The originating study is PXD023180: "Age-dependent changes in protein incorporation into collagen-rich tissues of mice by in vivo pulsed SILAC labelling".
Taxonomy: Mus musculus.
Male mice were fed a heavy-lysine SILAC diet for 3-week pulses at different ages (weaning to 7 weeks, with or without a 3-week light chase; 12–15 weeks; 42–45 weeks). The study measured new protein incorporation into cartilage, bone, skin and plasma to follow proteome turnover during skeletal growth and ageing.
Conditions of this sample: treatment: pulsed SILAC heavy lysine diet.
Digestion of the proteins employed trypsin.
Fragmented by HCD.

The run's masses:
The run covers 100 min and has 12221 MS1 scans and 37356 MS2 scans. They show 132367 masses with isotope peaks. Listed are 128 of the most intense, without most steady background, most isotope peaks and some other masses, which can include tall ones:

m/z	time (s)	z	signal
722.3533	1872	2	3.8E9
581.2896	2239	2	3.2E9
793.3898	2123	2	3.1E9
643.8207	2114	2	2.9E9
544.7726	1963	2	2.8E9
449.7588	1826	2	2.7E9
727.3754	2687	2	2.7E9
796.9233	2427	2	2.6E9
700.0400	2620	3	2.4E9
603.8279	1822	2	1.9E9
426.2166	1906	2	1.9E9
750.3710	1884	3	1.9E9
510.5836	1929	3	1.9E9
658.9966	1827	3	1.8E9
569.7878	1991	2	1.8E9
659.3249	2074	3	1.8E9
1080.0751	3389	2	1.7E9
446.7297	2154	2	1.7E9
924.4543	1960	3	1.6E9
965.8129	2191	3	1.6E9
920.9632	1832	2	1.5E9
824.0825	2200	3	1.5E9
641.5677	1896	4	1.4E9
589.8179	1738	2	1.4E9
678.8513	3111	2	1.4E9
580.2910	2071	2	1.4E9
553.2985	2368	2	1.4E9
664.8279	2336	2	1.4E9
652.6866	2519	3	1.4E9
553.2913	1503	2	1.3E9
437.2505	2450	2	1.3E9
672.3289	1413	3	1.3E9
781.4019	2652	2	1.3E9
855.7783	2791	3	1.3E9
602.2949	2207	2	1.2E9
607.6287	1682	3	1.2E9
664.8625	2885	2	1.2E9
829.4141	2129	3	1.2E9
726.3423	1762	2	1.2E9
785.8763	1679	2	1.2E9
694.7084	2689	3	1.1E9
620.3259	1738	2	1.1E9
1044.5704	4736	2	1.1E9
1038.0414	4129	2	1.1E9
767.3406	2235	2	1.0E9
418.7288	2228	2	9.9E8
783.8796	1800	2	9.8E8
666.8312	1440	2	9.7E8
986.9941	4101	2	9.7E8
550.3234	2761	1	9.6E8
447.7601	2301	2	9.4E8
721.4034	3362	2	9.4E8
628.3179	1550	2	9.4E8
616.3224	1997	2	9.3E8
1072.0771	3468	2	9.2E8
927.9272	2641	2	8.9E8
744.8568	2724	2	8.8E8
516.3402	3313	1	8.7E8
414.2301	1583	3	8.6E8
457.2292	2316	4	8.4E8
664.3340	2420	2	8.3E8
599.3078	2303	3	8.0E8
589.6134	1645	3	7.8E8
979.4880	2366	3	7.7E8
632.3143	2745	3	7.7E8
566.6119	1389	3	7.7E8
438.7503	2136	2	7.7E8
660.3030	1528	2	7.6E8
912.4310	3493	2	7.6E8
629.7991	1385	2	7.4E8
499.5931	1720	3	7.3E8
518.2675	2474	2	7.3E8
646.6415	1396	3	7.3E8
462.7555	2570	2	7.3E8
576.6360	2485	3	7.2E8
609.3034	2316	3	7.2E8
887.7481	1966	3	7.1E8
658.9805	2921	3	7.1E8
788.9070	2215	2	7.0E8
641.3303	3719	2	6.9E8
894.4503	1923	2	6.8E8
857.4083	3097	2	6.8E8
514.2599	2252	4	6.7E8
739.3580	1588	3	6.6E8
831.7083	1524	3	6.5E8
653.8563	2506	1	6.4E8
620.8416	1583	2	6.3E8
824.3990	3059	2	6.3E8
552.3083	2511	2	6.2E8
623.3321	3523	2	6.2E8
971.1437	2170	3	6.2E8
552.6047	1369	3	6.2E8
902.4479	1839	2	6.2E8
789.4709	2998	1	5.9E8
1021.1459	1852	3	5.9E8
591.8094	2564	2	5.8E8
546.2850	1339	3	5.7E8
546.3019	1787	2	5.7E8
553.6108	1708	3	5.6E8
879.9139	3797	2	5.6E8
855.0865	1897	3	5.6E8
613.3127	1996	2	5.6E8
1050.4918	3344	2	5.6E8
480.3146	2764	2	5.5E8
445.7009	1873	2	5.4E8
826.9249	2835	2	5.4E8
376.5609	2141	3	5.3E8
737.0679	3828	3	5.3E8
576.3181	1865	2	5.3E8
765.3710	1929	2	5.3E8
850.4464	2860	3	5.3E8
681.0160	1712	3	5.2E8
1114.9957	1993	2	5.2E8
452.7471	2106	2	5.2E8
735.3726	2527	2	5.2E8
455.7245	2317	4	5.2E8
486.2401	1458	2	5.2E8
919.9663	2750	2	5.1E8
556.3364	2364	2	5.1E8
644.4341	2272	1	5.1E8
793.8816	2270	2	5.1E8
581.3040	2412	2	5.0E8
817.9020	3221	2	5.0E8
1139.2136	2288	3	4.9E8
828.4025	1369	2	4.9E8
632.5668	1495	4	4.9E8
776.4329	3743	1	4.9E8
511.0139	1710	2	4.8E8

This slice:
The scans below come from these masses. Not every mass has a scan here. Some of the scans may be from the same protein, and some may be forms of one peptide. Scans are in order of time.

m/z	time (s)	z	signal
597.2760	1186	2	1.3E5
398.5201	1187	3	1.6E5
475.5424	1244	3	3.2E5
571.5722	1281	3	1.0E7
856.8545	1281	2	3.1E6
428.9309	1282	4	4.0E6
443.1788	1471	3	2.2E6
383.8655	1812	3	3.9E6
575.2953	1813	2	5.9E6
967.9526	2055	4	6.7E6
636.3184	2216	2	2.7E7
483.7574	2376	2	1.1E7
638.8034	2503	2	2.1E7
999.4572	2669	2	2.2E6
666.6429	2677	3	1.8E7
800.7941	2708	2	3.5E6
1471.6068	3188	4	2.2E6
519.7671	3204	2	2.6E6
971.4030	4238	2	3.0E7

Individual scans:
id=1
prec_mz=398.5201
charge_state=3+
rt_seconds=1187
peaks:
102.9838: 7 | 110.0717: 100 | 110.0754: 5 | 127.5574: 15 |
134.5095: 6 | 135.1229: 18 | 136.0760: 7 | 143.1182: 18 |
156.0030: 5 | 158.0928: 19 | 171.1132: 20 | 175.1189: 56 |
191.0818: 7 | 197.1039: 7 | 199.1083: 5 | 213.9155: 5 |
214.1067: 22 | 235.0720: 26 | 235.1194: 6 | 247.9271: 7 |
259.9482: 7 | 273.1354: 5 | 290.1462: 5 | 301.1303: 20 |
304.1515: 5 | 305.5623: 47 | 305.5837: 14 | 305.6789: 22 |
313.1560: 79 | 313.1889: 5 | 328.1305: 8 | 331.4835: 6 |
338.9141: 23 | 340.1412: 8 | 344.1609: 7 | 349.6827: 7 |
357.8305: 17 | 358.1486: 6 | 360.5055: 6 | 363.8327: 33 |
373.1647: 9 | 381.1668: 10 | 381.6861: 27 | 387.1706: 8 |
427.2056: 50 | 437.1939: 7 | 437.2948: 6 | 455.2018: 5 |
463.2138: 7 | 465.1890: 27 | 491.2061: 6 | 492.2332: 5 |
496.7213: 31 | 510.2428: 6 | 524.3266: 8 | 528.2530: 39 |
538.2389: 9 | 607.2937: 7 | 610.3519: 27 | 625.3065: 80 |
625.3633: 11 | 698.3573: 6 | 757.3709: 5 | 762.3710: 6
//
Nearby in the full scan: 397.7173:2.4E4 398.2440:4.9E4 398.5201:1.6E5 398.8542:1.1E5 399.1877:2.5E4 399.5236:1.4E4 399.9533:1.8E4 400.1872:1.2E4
Candidates:
1) NPGYHPTHDR (0.99)
Marked peaks:
110.0717 → imm(H)
136.0760 → imm(Y)
158.0928 → y1-NH3
171.1132 → PT-CO internal
175.1189 → y1
199.1083 → PT internal
214.1067 → y3^2
235.1194 → HP internal
273.1354 → YH-CO internal
290.1462 → y2
301.1303 → YH internal
304.1515 → y5-H2O^2
313.1560 → y5^2
358.1486 → GYH internal
360.5055 → y9^3
381.6861 → y6^2
427.2056 → y3
455.2018 → PGYH internal
463.2138 → y7^2
510.2428 → y4-H2O
528.2530 → y4
607.2937 → y5-H2O
625.3065 → y5
762.3710 → y6

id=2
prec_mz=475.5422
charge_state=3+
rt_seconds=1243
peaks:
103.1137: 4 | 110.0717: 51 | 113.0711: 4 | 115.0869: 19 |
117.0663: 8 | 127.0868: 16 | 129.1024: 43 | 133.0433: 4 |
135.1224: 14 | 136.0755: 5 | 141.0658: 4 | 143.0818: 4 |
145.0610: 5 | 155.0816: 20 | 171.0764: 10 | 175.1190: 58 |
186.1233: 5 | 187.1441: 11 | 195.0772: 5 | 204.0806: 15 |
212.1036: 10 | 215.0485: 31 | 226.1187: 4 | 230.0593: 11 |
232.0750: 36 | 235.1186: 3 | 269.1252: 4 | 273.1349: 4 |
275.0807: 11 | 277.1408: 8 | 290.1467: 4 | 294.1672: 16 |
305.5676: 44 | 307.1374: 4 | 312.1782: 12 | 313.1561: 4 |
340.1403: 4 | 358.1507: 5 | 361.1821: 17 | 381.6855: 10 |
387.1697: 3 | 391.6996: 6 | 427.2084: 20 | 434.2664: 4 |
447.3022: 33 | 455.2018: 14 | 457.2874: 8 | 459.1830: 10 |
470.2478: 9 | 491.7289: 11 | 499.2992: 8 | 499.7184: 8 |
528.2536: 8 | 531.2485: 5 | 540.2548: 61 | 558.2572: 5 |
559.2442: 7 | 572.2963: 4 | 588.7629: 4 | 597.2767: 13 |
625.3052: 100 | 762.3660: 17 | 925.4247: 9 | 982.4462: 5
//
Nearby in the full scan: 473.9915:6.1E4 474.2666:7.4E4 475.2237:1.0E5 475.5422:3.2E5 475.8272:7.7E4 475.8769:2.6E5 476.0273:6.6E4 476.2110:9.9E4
Against scan 1, this peptide measures about 231.07 Da heavier. The peaks in common include scan 1's y1, y2, y3, y4, y5, y5^2, y6 and y6^2.
Candidates:
1) AC[Carbamidomethyl]NPGYHPTHDR (0.99)
Marked peaks:
110.0717 → imm(H)
127.0868 → PG-CO internal
133.0433 → imm(C(cam))
136.0755 → imm(Y)
155.0816 → PG internal
175.1190 → y1
204.0806 → a2
212.1036 → NP internal
232.0750 → b2
235.1186 → HP internal
269.1252 → NPG internal
275.0807 → C[Carbamidomethyl]N internal
290.1467 → y2
313.1561 → y5^2
358.1507 → GYH internal
381.6855 → y6^2
427.2084 → y3
455.2018 → PGYH internal
491.7289 → y8^2
528.2536 → y4
531.2485 → y9-H2O^2
540.2548 → y9^2
588.7629 → y10-NH3^2
597.2767 → y10^2
625.3052 → y5
762.3660 → y6
925.4247 → y7
982.4462 → y8

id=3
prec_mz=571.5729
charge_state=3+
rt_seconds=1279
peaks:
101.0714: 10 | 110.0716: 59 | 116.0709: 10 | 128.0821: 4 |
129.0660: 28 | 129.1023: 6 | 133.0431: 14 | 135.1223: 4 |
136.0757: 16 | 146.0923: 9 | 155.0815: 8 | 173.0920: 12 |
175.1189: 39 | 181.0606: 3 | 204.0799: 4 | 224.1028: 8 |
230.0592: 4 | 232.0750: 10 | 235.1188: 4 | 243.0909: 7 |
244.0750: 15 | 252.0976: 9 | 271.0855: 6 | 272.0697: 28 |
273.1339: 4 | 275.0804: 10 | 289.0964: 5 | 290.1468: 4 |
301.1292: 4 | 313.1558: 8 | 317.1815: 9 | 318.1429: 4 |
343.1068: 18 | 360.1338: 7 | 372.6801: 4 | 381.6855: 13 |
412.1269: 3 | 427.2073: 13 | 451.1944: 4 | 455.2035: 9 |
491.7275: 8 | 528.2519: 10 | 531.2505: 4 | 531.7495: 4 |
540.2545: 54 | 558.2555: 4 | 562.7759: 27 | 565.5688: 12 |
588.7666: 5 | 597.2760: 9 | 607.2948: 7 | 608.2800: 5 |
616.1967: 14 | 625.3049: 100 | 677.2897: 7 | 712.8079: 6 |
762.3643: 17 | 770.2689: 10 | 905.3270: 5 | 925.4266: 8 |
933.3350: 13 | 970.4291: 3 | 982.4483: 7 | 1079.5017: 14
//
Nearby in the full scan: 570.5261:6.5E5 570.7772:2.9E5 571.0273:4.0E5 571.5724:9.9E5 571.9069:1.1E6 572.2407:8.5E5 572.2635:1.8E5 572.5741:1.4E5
Compared with scan 2, this peptide measures about 288.09 Da heavier. Shared peaks include scan 2's y5^2, y6, y6^2, y7, y8, y8^2, y9^2 and y10^2.
Candidates:
1) QC[Carbamidomethyl]AC[Carbamidomethyl]NPGYHPTHDR (0.99)
Marked peaks:
101.0714 → a1
110.0716 → imm(H)
133.0431 → imm(C(cam))
136.0757 → imm(Y)
155.0815 → PG internal
175.1189 → y1
204.0799 → C[Carbamidomethyl]A-CO internal
232.0750 → C[Carbamidomethyl]A internal
235.1188 → HP internal
271.0855 → b2-H2O
272.0697 → b2-NH3
273.1339 → YH-CO internal
275.0804 → C[Carbamidomethyl]N internal
289.0964 → b2
290.1468 → y2
301.1292 → YH internal
313.1558 → y5^2
318.1429 → PGY internal
343.1068 → b3-NH3
360.1338 → b3
372.6801 → y6-H2O^2
381.6855 → y6^2
427.2073 → y3
451.1944 → PTHD internal
455.2035 → PGYH internal
491.7275 → y8^2
528.2519 → y4
531.2505 → y9-H2O^2
531.7495 → y9-H2O^2 iso1
540.2545 → y9^2
565.5688 → parent-H2O^3
588.7666 → y10-NH3^2
597.2760 → y10^2
607.2948 → y5-H2O
608.2800 → y5-NH3
616.1967 → b5-H2O
625.3049 → y5
677.2897 → y11^2
712.8079 → y12^2
762.3643 → y6
770.2689 → b7-H2O
925.4266 → y7
933.3350 → b8-H2O
982.4483 → y8
1079.5017 → y9

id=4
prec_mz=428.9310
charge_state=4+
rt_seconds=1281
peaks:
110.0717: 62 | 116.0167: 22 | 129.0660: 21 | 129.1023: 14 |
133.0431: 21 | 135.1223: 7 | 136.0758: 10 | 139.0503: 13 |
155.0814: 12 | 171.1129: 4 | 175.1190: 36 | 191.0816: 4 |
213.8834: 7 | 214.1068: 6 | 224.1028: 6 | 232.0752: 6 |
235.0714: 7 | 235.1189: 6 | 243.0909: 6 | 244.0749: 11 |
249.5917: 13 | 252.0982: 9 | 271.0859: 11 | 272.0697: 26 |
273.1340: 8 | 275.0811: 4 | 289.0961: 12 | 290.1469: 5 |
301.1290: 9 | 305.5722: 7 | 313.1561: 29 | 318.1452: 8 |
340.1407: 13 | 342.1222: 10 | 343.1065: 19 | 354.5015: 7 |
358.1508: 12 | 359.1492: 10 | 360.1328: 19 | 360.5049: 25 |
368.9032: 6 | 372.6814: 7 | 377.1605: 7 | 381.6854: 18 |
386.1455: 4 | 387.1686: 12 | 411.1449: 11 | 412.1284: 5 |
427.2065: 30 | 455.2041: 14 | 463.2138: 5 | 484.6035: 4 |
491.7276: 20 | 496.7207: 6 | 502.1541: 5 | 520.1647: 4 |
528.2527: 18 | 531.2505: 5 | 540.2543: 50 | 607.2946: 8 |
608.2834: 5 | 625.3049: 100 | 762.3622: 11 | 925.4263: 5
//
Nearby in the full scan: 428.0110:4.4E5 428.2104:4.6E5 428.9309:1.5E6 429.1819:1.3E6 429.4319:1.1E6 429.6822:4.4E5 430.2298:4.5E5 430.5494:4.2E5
Same neutral mass as scan 3, at another charge and at about the same time. Shared peaks include that scan's y4, y5, y5^2, y6, y6^2, y7, y8^2 and y9^2.
Candidates:
1) QC[Carbamidomethyl]AC[Carbamidomethyl]NPGYHPTHDR (0.99)
Marked peaks:
110.0717 → imm(H)
133.0431 → imm(C(cam))
136.0758 → imm(Y)
155.0814 → PG internal
175.1190 → y1
214.1068 → y3^2
232.0752 → C[Carbamidomethyl]A internal
235.1189 → HP internal
271.0859 → b2-H2O
272.0697 → b2-NH3
273.1340 → YH-CO internal
275.0811 → C[Carbamidomethyl]N internal
289.0961 → b2
290.1469 → y2
301.1290 → YH internal
313.1561 → y5^2
318.1452 → PGY internal
342.1222 → b3-H2O
343.1065 → b3-NH3
358.1508 → GYH internal
360.1328 → b3
360.5049 → y9^3
372.6814 → y6-H2O^2
381.6854 → y6^2
427.2065 → y3
455.2041 → PGYH internal
463.2138 → y7^2
491.7276 → y8^2
502.1541 → b4-H2O
520.1647 → b4
528.2527 → y4
531.2505 → y9-H2O^2
540.2543 → y9^2
607.2946 → y5-H2O
608.2834 → y5-NH3
625.3049 → y5
762.3622 → y6
925.4263 → y7

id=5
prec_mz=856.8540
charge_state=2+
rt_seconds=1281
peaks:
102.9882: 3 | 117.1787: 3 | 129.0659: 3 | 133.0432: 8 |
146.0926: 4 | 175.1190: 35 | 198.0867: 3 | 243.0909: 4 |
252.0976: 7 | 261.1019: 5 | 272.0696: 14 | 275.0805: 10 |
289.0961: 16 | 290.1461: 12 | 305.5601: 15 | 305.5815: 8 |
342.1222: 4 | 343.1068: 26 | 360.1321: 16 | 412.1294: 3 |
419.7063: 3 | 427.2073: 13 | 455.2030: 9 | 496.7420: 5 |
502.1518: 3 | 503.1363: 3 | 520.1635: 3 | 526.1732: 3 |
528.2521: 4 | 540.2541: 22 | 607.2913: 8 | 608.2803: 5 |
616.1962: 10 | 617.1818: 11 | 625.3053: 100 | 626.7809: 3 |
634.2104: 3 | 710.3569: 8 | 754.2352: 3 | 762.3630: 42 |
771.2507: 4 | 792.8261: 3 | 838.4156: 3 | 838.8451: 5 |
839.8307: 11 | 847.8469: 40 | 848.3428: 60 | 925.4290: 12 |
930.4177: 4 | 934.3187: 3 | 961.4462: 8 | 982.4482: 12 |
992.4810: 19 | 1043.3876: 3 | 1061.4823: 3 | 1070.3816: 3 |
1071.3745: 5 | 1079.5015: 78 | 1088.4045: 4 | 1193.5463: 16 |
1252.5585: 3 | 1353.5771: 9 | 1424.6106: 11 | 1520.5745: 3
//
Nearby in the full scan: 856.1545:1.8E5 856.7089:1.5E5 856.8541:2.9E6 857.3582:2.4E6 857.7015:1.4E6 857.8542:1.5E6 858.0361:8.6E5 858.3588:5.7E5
Same neutral mass as scan 4, in a different charge state and at about the same time. Shared peaks include scan 4's y1, y2, y3, y4, y5, y6, y7 and y9^2.
Candidates:
1) QC[Carbamidomethyl]AC[Carbamidomethyl]NPGYHPTHDR (0.99)
Marked peaks:
133.0432 → imm(C(cam))
175.1190 → y1
261.1019 → a2
272.0696 → b2-NH3
275.0805 → C[Carbamidomethyl]N internal
289.0961 → b2
290.1461 → y2
342.1222 → b3-H2O
343.1068 → b3-NH3
360.1321 → b3
427.2073 → y3
455.2030 → PGYH internal
502.1518 → b4-H2O
503.1363 → b4-NH3
520.1635 → b4
528.2521 → y4
540.2541 → y9^2
607.2913 → y5-H2O
608.2803 → y5-NH3
616.1962 → b5-H2O
617.1818 → b5-NH3
625.3053 → y5
634.2104 → b5
762.3630 → y6
771.2507 → b7-NH3
792.8261 → y13^2
847.8469 → parent-H2O^2
848.3428 → parent-NH3^2
925.4290 → y7
934.3187 → b8-NH3
982.4482 → y8
1061.4823 → y9-H2O
1071.3745 → b9-NH3
1079.5015 → y9
1088.4045 → b9
1193.5463 → y10
1353.5771 → y11
1424.6106 → y12
1520.5745 → b13-H2O

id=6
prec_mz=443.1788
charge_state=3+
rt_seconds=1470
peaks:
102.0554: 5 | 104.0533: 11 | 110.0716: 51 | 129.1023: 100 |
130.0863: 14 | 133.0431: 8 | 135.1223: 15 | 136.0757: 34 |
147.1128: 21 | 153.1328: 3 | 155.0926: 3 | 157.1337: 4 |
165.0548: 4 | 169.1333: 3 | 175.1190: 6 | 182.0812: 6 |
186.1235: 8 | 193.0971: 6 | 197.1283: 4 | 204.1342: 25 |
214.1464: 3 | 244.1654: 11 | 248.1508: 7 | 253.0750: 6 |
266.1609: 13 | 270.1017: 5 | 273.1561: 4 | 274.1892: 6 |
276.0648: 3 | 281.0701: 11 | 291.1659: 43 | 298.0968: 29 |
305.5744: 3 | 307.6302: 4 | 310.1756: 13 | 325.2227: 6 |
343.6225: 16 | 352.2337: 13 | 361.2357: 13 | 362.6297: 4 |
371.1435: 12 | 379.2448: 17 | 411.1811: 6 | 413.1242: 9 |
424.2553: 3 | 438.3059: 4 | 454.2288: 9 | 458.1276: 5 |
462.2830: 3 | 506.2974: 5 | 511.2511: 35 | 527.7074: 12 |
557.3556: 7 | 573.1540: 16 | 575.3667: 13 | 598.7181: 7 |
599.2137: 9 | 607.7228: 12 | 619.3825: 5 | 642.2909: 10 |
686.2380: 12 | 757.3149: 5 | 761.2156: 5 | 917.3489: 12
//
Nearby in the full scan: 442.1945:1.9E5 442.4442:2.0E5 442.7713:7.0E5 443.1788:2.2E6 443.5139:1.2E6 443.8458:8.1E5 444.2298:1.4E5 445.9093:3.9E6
Candidates:
1) IC[Carbamidomethyl]HC[Carbamidomethyl]DMGYSGK (0.99)
Marked peaks:
104.0533 → imm(M)
110.0716 → imm(H)
129.1023 → y1-H2O
130.0863 → y1-NH3
133.0431 → imm(C(cam))
136.0757 → imm(Y)
147.1128 → y1
186.1235 → y2-H2O
204.1342 → y2
270.1017 → C[Carbamidomethyl]H-CO internal
273.1561 → y3-H2O
276.0648 → C[Carbamidomethyl]D internal
291.1659 → y3
298.0968 → C[Carbamidomethyl]H internal
343.6225 → b5^2
411.1811 → b3
413.1242 → HC[Carbamidomethyl]D internal
454.2288 → y4
458.1276 → C[Carbamidomethyl]HC[Carbamidomethyl] internal
511.2511 → y5
527.7074 → y9^2
573.1540 → C[Carbamidomethyl]HC[Carbamidomethyl]D internal
598.7181 → y10-H2O^2
599.2137 → y10-NH3^2
607.7228 → y10^2
642.2909 → y6
686.2380 → b5
757.3149 → y7
917.3489 → y8

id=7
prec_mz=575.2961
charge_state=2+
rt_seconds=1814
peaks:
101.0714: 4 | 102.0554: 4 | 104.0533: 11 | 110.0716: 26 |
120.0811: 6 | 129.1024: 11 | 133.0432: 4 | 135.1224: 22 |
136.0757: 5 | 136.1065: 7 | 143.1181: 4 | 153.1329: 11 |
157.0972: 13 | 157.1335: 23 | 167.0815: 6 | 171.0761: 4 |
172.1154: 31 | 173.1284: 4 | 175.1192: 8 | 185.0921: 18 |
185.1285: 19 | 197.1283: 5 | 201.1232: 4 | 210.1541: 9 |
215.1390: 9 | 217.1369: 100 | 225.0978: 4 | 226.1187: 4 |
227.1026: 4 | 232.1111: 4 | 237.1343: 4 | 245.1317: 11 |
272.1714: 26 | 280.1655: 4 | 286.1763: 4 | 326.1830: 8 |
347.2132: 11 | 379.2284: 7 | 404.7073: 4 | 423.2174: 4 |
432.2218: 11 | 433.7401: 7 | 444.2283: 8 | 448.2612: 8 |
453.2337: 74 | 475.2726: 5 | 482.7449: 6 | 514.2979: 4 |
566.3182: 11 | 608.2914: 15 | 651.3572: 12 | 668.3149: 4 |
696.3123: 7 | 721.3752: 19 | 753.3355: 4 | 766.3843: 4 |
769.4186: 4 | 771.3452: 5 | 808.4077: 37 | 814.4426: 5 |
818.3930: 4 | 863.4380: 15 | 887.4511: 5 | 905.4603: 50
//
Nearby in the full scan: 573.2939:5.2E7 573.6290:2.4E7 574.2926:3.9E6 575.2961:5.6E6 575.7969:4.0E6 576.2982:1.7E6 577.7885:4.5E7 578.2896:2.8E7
Candidates:
1) MIPSLC[Carbamidomethyl]THGK[Label:13C(6)] (0.99)
Marked peaks:
104.0533 → imm(M)
110.0716 → imm(H)
133.0432 → imm(C(cam))
135.1224 → y1-H2O
136.1065 → y1-NH3
153.1329 → y1
157.0972 → PS-CO internal
167.0815 → PS-H2O internal
173.1284 → SL-CO internal
185.0921 → PS internal
201.1232 → SL internal
210.1541 → y2
217.1369 → a2
245.1317 → b2
347.2132 → y3
404.7073 → y7^2
444.2283 → y8-H2O^2
448.2612 → y4
453.2337 → y8^2
608.2914 → y5
696.3123 → PSLC[Carbamidomethyl]TH internal
721.3752 → y6
808.4077 → y7
887.4511 → y8-H2O
905.4603 → y8

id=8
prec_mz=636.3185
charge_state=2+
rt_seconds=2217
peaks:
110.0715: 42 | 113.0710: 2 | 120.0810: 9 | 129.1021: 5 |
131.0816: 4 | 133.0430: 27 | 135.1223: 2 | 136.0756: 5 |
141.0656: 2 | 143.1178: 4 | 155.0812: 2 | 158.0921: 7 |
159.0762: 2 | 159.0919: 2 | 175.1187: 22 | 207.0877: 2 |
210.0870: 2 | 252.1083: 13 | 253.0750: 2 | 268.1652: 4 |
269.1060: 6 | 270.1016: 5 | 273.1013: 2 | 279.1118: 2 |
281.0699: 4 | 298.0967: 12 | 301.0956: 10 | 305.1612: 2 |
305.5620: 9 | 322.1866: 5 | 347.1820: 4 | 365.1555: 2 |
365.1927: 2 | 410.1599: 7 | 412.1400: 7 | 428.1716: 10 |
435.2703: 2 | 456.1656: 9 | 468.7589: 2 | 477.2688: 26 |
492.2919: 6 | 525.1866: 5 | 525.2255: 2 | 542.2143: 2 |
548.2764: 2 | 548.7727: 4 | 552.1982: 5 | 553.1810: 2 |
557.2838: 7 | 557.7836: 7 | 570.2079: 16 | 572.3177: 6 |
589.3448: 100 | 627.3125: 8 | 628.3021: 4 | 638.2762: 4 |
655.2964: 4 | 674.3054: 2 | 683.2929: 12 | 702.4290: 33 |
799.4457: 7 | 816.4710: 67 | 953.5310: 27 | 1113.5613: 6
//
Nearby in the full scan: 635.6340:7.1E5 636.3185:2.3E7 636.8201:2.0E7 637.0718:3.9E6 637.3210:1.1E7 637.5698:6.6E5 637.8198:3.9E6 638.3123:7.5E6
Candidates:
1) GTC[Carbamidomethyl]HNLPGLFR (0.99)
Marked peaks:
110.0715 → imm(H)
120.0810 → imm(F)
131.0816 → a2
133.0430 → imm(C(cam))
141.0656 → b2-H2O
155.0812 → PG internal
158.0921 → y1-NH3
159.0762 → b2
175.1187 → y1
252.1083 → HN internal
268.1652 → LPG internal
270.1016 → C[Carbamidomethyl]H-CO internal
298.0967 → C[Carbamidomethyl]H internal
301.0956 → b3-H2O
305.1612 → y2-NH3
322.1866 → y2
365.1927 → HNL internal
412.1400 → C[Carbamidomethyl]HN internal
428.1716 → a4
435.2703 → y3
456.1656 → b4
468.7589 → y8-NH3^2
477.2688 → y8^2
492.2919 → y4
525.2255 → C[Carbamidomethyl]HNL internal
542.2143 → a5
548.7727 → y9-NH3^2
552.1982 → b5-H2O
553.1810 → b5-NH3
557.2838 → y9^2
557.7836 → y9^2 iso1
570.2079 → b5
572.3177 → y5-NH3
589.3448 → y5
627.3125 → parent-H2O^2
655.2964 → a6
683.2929 → b6
702.4290 → y6
799.4457 → y7-NH3
816.4710 → y7
953.5310 → y8
1113.5613 → y9

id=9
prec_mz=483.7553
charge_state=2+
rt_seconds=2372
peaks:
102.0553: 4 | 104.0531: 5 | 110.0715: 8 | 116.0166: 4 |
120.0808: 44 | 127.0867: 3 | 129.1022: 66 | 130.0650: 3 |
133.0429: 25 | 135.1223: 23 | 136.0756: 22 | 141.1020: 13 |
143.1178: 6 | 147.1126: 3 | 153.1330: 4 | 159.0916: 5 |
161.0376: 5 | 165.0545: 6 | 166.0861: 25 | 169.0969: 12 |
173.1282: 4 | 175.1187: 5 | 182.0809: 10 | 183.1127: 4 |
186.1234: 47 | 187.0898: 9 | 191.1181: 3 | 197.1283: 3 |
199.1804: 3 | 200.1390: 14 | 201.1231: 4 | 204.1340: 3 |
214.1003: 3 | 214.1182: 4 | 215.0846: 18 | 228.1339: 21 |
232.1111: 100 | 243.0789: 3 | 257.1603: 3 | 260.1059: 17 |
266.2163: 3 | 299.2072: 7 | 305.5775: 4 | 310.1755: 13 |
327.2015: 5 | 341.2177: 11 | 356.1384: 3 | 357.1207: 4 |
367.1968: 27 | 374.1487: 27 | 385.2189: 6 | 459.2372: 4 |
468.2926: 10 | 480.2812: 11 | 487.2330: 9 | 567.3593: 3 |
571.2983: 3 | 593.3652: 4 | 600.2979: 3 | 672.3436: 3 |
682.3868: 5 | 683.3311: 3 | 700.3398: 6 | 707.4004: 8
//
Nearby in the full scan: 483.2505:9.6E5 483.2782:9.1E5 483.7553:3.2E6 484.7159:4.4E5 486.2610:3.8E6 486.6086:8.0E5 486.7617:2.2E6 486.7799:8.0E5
Candidates:
1) C[Carbamidomethyl]VNLIGKY (0.99)
Marked peaks:
133.0429 → a1
136.0756 → imm(Y)
182.0809 → y1
232.1111 → a2
260.1059 → b2
299.2072 → IGK internal
310.1755 → y2
327.2015 → VNL internal
341.2177 → NLI internal
356.1384 → b3-H2O
357.1207 → b3-NH3
367.1968 → y3
374.1487 → b3
459.2372 → a4
480.2812 → y4
487.2330 → b4
593.3652 → y5
707.4004 → y6

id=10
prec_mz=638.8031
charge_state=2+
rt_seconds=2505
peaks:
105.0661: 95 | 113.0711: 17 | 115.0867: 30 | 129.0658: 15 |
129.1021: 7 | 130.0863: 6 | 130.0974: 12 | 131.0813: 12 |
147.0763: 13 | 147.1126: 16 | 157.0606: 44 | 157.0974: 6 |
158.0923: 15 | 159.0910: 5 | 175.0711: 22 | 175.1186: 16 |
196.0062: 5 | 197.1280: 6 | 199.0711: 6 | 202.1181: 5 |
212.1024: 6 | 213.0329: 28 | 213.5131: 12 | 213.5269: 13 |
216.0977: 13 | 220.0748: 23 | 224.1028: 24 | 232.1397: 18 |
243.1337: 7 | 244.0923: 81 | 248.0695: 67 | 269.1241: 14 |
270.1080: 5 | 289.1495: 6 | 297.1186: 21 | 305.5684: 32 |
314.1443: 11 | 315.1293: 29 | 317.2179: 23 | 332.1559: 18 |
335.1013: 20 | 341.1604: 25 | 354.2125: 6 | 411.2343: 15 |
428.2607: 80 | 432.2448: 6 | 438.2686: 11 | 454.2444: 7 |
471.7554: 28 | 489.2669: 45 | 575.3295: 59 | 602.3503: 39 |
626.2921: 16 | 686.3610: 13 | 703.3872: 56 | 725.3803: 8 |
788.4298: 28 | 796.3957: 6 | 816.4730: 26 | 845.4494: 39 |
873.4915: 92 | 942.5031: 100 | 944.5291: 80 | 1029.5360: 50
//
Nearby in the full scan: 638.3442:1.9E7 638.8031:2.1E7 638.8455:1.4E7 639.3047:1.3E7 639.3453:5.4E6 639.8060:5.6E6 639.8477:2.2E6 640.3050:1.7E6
Candidates:
1) SC[Carbamidomethyl]SPGWIGDGIK (0.99)
Marked peaks:
129.1021 → y1-H2O
130.0863 → y1-NH3
147.1126 → y1
159.0910 → imm(W)
220.0748 → a2
248.0695 → b2
317.2179 → y3
335.1013 → b3
341.1604 → PGW internal
432.2448 → y4
454.2444 → PGWI internal
471.7554 → y9^2
489.2669 → y5
602.3503 → y6
626.2921 → PGWIGD internal
788.4298 → y7
845.4494 → y8
942.5031 → y9
1029.5360 → y10

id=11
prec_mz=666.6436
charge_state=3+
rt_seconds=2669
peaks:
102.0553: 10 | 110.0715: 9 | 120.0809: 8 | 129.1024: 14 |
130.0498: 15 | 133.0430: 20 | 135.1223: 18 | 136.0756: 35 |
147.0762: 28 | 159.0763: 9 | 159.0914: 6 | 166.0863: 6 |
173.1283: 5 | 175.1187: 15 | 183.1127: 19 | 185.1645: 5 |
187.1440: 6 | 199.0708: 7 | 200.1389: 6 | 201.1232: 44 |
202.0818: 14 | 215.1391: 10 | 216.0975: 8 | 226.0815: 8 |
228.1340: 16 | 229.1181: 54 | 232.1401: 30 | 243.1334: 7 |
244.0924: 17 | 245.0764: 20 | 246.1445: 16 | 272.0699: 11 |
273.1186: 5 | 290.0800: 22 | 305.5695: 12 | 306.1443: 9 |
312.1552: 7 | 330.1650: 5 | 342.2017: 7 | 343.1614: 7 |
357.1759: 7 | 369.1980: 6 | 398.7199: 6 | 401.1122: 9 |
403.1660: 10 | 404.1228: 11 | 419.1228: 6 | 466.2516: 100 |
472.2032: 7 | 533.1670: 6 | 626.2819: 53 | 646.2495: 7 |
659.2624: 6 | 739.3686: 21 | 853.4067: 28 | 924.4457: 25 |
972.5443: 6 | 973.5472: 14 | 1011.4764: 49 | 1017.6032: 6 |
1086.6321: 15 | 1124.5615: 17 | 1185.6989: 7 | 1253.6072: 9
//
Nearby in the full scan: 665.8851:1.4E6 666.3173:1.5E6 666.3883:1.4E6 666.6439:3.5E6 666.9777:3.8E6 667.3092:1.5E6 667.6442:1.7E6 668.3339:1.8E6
Candidates:
1) IDINEC[Carbamidomethyl]ELSANLC[Carbamidomethyl]PHGR (0.99)
Marked peaks:
102.0553 → imm(E)
110.0715 → imm(H)
133.0430 → imm(C(cam))
159.0763 → SA internal
175.1187 → y1
200.1389 → IN-CO internal
201.1232 → a2
215.1391 → EL-CO internal
216.0975 → NE-CO internal
226.0815 → NE-H2O internal
228.1340 → IN internal
229.1181 → b2
232.1401 → y2
243.1334 → EL internal
244.0924 → NE internal
272.0699 → EC[Carbamidomethyl]-H2O internal
273.1186 → SAN internal
290.0800 → EC[Carbamidomethyl] internal
312.1552 → ELS-H2O internal
330.1650 → ELS internal
342.2017 → b3
343.1614 → DIN internal
357.1759 → INE internal
369.1980 → y3
401.1122 → EC[Carbamidomethyl]E-H2O internal
403.1660 → C[Carbamidomethyl]EL internal
404.1228 → NEC[Carbamidomethyl] internal
419.1228 → EC[Carbamidomethyl]E internal
466.2516 → y4
472.2032 → DINE internal
533.1670 → NEC[Carbamidomethyl]E internal
626.2819 → y5
739.3686 → y6
853.4067 → y7
924.4457 → y8
1011.4764 → y9
1124.5615 → y10
1253.6072 → y11

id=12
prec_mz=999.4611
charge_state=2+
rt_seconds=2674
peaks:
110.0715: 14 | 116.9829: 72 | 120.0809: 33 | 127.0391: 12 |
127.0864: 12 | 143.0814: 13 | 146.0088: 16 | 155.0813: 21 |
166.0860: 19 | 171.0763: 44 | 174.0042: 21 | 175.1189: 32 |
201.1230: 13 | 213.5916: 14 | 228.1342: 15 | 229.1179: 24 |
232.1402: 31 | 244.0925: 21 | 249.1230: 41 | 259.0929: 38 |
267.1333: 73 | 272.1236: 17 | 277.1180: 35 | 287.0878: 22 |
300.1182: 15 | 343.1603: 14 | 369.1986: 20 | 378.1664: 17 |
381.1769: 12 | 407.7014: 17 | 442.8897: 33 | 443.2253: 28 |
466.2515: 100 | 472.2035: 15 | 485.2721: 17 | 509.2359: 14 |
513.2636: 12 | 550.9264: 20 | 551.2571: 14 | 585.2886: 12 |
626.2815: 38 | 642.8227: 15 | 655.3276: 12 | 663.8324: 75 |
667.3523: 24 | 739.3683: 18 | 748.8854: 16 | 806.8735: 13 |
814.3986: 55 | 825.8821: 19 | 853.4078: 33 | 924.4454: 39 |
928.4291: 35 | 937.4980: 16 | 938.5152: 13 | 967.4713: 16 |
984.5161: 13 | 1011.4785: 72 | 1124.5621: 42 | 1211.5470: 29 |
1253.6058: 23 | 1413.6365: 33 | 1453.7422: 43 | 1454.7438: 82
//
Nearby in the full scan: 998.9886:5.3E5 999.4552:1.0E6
Same neutral mass as scan 11, in a different charge state and at about the same time. Shared peaks include scan 11's y4, y5, y6, y7, y8, y9, y10 and y11.
Candidates:
1) IDINEC[Carbamidomethyl]ELSANLC[Carbamidomethyl]PHGR (0.99)
Marked peaks:
110.0715 → imm(H)
175.1189 → y1
201.1230 → a2
229.1179 → b2
232.1402 → y2
343.1603 → DIN internal
369.1986 → y3
466.2515 → y4
472.2035 → DINE internal
585.2886 → b5
626.2815 → y5
739.3683 → y6
853.4078 → y7
924.4454 → y8
1011.4785 → y9
1124.5621 → y10
1253.6058 → y11
1413.6365 → y12

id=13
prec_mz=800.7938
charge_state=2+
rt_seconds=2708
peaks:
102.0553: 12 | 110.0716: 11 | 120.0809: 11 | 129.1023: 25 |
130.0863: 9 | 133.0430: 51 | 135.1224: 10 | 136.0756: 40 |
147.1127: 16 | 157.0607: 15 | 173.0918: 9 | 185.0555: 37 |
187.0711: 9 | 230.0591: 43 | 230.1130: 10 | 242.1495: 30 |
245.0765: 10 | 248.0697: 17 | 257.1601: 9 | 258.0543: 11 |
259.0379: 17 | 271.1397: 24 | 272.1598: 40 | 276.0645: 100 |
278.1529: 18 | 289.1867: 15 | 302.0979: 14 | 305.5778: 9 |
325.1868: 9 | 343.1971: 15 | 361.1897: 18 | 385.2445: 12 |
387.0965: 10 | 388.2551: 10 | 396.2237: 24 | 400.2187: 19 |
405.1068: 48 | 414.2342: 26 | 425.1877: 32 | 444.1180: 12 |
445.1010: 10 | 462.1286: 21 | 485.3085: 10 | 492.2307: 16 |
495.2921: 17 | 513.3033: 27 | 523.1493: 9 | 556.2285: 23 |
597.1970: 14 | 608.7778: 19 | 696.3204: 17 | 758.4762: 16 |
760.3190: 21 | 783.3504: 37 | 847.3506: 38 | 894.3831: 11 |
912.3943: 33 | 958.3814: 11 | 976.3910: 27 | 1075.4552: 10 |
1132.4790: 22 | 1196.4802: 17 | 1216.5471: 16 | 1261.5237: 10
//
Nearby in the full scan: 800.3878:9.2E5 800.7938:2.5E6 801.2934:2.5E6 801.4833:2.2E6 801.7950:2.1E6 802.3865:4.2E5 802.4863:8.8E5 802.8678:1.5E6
Candidates:
1) C[Carbamidomethyl]DEGYESGFMM[Oxidation]MK (0.90)
Marked peaks:
102.0553 → imm(E)
120.0809 → imm(F)
129.1023 → y1-H2O
130.0863 → y1-NH3
133.0430 → a1
136.0756 → imm(Y)
147.1127 → y1
187.0711 → EG internal
245.0765 → DE internal
248.0697 → a2
258.0543 → b2-H2O
276.0645 → b2
278.1529 → y2
302.0979 → DEG internal
361.1897 → y3-CH4SO
387.0965 → b3-H2O
405.1068 → b3
425.1877 → y3
444.1180 → b4-H2O
462.1286 → b4
492.2307 → y4-CH4SO
556.2285 → y4
696.3204 → y6-CH4SO
760.3190 → y6
783.3504 → y7-CH4SO
847.3506 → y7
912.3943 → y8-CH4SO
958.3814 → y8-H2O
976.3910 → y8
1075.4552 → y9-CH4SO
1132.4790 → y10-CH4SO
1196.4802 → y10
1261.5237 → y11-CH4SO

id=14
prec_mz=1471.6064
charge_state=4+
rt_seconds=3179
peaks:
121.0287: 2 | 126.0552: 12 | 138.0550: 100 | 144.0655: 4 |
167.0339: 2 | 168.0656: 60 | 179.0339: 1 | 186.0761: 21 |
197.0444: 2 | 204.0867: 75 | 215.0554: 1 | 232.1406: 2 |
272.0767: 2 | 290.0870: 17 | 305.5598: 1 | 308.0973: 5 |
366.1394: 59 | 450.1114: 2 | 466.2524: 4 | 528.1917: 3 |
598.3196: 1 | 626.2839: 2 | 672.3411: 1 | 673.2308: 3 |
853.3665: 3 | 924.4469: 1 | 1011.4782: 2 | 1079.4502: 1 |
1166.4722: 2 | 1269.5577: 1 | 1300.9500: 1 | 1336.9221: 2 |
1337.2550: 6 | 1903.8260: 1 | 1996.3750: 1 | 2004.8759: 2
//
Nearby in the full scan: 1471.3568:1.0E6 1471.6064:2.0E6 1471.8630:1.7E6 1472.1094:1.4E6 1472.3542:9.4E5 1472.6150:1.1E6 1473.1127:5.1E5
Candidates: unidentified

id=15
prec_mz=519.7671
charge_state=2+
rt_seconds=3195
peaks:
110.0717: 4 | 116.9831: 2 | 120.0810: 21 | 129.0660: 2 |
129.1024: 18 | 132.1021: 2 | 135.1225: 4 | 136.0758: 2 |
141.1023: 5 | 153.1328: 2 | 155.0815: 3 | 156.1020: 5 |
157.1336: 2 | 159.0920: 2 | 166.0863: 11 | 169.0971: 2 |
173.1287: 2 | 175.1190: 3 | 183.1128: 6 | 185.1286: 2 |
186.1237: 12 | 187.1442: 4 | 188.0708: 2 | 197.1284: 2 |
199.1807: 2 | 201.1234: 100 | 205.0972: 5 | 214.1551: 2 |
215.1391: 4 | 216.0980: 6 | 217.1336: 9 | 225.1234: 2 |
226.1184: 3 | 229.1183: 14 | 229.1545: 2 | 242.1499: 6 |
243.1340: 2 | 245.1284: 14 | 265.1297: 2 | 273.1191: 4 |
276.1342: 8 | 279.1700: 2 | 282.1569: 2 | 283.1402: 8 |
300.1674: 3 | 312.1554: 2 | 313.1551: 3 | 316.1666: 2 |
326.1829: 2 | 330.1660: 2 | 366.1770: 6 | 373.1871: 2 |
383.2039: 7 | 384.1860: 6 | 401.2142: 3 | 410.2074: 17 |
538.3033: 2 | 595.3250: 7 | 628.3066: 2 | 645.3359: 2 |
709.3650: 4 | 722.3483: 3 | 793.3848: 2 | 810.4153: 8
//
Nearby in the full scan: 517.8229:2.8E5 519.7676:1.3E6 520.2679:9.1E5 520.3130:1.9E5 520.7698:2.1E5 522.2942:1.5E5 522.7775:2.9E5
Candidates:
1) DITNGKPFF (0.99)
Marked peaks:
120.0810 → imm(F)
166.0863 → y1
186.1237 → GK internal
187.1442 → IT-CO internal
197.1284 → IT-H2O internal
201.1234 → a2
215.1391 → IT internal
216.0980 → TN internal
217.1336 → PF-CO internal
229.1183 → b2
245.1284 → PF internal
273.1191 → TNG internal
300.1674 → NGK internal
312.1554 → b3-H2O
313.1551 → y2
330.1660 → b3
401.2142 → TNGK internal
410.2074 → y3
538.3033 → y4
595.3250 → y5
709.3650 → y6
793.3848 → y7-NH3
810.4153 → y7

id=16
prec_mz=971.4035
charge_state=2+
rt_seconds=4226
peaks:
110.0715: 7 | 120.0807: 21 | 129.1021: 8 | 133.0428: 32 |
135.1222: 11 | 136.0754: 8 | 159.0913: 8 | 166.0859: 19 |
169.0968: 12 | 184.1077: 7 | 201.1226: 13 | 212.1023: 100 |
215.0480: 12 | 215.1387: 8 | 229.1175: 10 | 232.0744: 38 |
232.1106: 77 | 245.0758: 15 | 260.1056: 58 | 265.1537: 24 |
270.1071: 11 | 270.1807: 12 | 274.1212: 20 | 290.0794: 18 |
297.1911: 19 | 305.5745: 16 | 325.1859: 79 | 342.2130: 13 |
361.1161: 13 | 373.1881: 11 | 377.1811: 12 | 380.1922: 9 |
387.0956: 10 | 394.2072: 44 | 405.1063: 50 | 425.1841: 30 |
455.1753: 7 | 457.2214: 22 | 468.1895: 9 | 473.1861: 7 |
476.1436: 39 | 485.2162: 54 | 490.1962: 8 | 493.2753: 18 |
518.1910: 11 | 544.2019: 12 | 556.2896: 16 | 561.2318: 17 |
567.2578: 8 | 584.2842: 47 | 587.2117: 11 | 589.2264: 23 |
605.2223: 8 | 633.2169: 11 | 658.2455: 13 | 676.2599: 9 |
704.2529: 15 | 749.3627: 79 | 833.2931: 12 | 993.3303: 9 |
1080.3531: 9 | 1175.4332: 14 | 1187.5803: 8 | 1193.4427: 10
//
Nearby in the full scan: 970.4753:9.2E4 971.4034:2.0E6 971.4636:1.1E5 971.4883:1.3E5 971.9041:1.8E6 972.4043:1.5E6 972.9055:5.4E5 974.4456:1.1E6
Candidates:
1) AC[Carbamidomethyl]EDIDEC[Carbamidomethyl]SLPNIC[Carbamidomethyl]VF (0.99)
Marked peaks:
120.0807 → imm(F)
133.0428 → imm(C(cam))
166.0859 → y1
232.0744 → b2
265.1537 → y2
325.1859 → LPN internal
361.1161 → b3
373.1881 → IC[Carbamidomethyl]V internal
387.0956 → C[Carbamidomethyl]ED-H2O internal
405.1063 → C[Carbamidomethyl]ED internal
425.1841 → y3
473.1861 → EDID internal
476.1436 → b4
485.2162 → PNIC[Carbamidomethyl] internal
490.1962 → EC[Carbamidomethyl]SL internal
518.1910 → C[Carbamidomethyl]EDI internal
561.2318 → a5
584.2842 → PNIC[Carbamidomethyl]V internal
589.2264 → b5
676.2599 → a6
704.2529 → b6
749.3627 → y6
833.2931 → b7
993.3303 → b8
1080.3531 → b9
1175.4332 → b10-H2O
1193.4427 → b10

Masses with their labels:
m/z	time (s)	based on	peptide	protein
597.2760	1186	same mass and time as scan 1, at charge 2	NPGYHPTHDR	Fbn1
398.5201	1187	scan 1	NPGYHPTHDR	Fbn1
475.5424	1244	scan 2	AC[Carbamidomethyl]NPGYHPTHDR	Fbn1
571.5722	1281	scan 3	QC[Carbamidomethyl]AC[Carbamidomethyl]NPGYHPTHDR	Fbn1
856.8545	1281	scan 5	QC[Carbamidomethyl]AC[Carbamidomethyl]NPGYHPTHDR	Fbn1
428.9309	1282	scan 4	QC[Carbamidomethyl]AC[Carbamidomethyl]NPGYHPTHDR	Fbn1
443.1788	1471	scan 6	IC[Carbamidomethyl]HC[Carbamidomethyl]DMGYSGK	Fbn1
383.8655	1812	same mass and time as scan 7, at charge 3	MIPSLC[Carbamidomethyl]THGK[Label:13C(6)]	Fbn1
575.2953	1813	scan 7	MIPSLC[Carbamidomethyl]THGK[Label:13C(6)]	Fbn1
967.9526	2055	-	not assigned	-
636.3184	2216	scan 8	GTC[Carbamidomethyl]HNLPGLFR	Fbn1
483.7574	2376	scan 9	C[Carbamidomethyl]VNLIGKY	Fbn1
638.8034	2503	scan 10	SC[Carbamidomethyl]SPGWIGDGIK	Fbn1
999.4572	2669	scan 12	IDINEC[Carbamidomethyl]ELSANLC[Carbamidomethyl]PHGR	Fbn1
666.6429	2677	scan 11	IDINEC[Carbamidomethyl]ELSANLC[Carbamidomethyl]PHGR	Fbn1
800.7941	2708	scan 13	C[Carbamidomethyl]DEGYESGFMM[Oxidation]MK	Fbn1
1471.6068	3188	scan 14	not assigned	-
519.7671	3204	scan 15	DITNGKPFF	Fbn1
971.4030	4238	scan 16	AC[Carbamidomethyl]EDIDEC[Carbamidomethyl]SLPNIC[Carbamidomethyl]VF	Fbn1

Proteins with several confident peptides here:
- Scans 1, 2, 3, 4, 5, 6, 7, 8, 9, 10, 11, 12, 13, 15 and 16: 12 peptides of Fibrillin-1 (Fbn1, Q61554). These scans cover residues 1020-1028, 1036-1045, 1099-1111, 1156-1194, 1306-1316, 1351-1362 and 1445-1471 of its 2873 residues.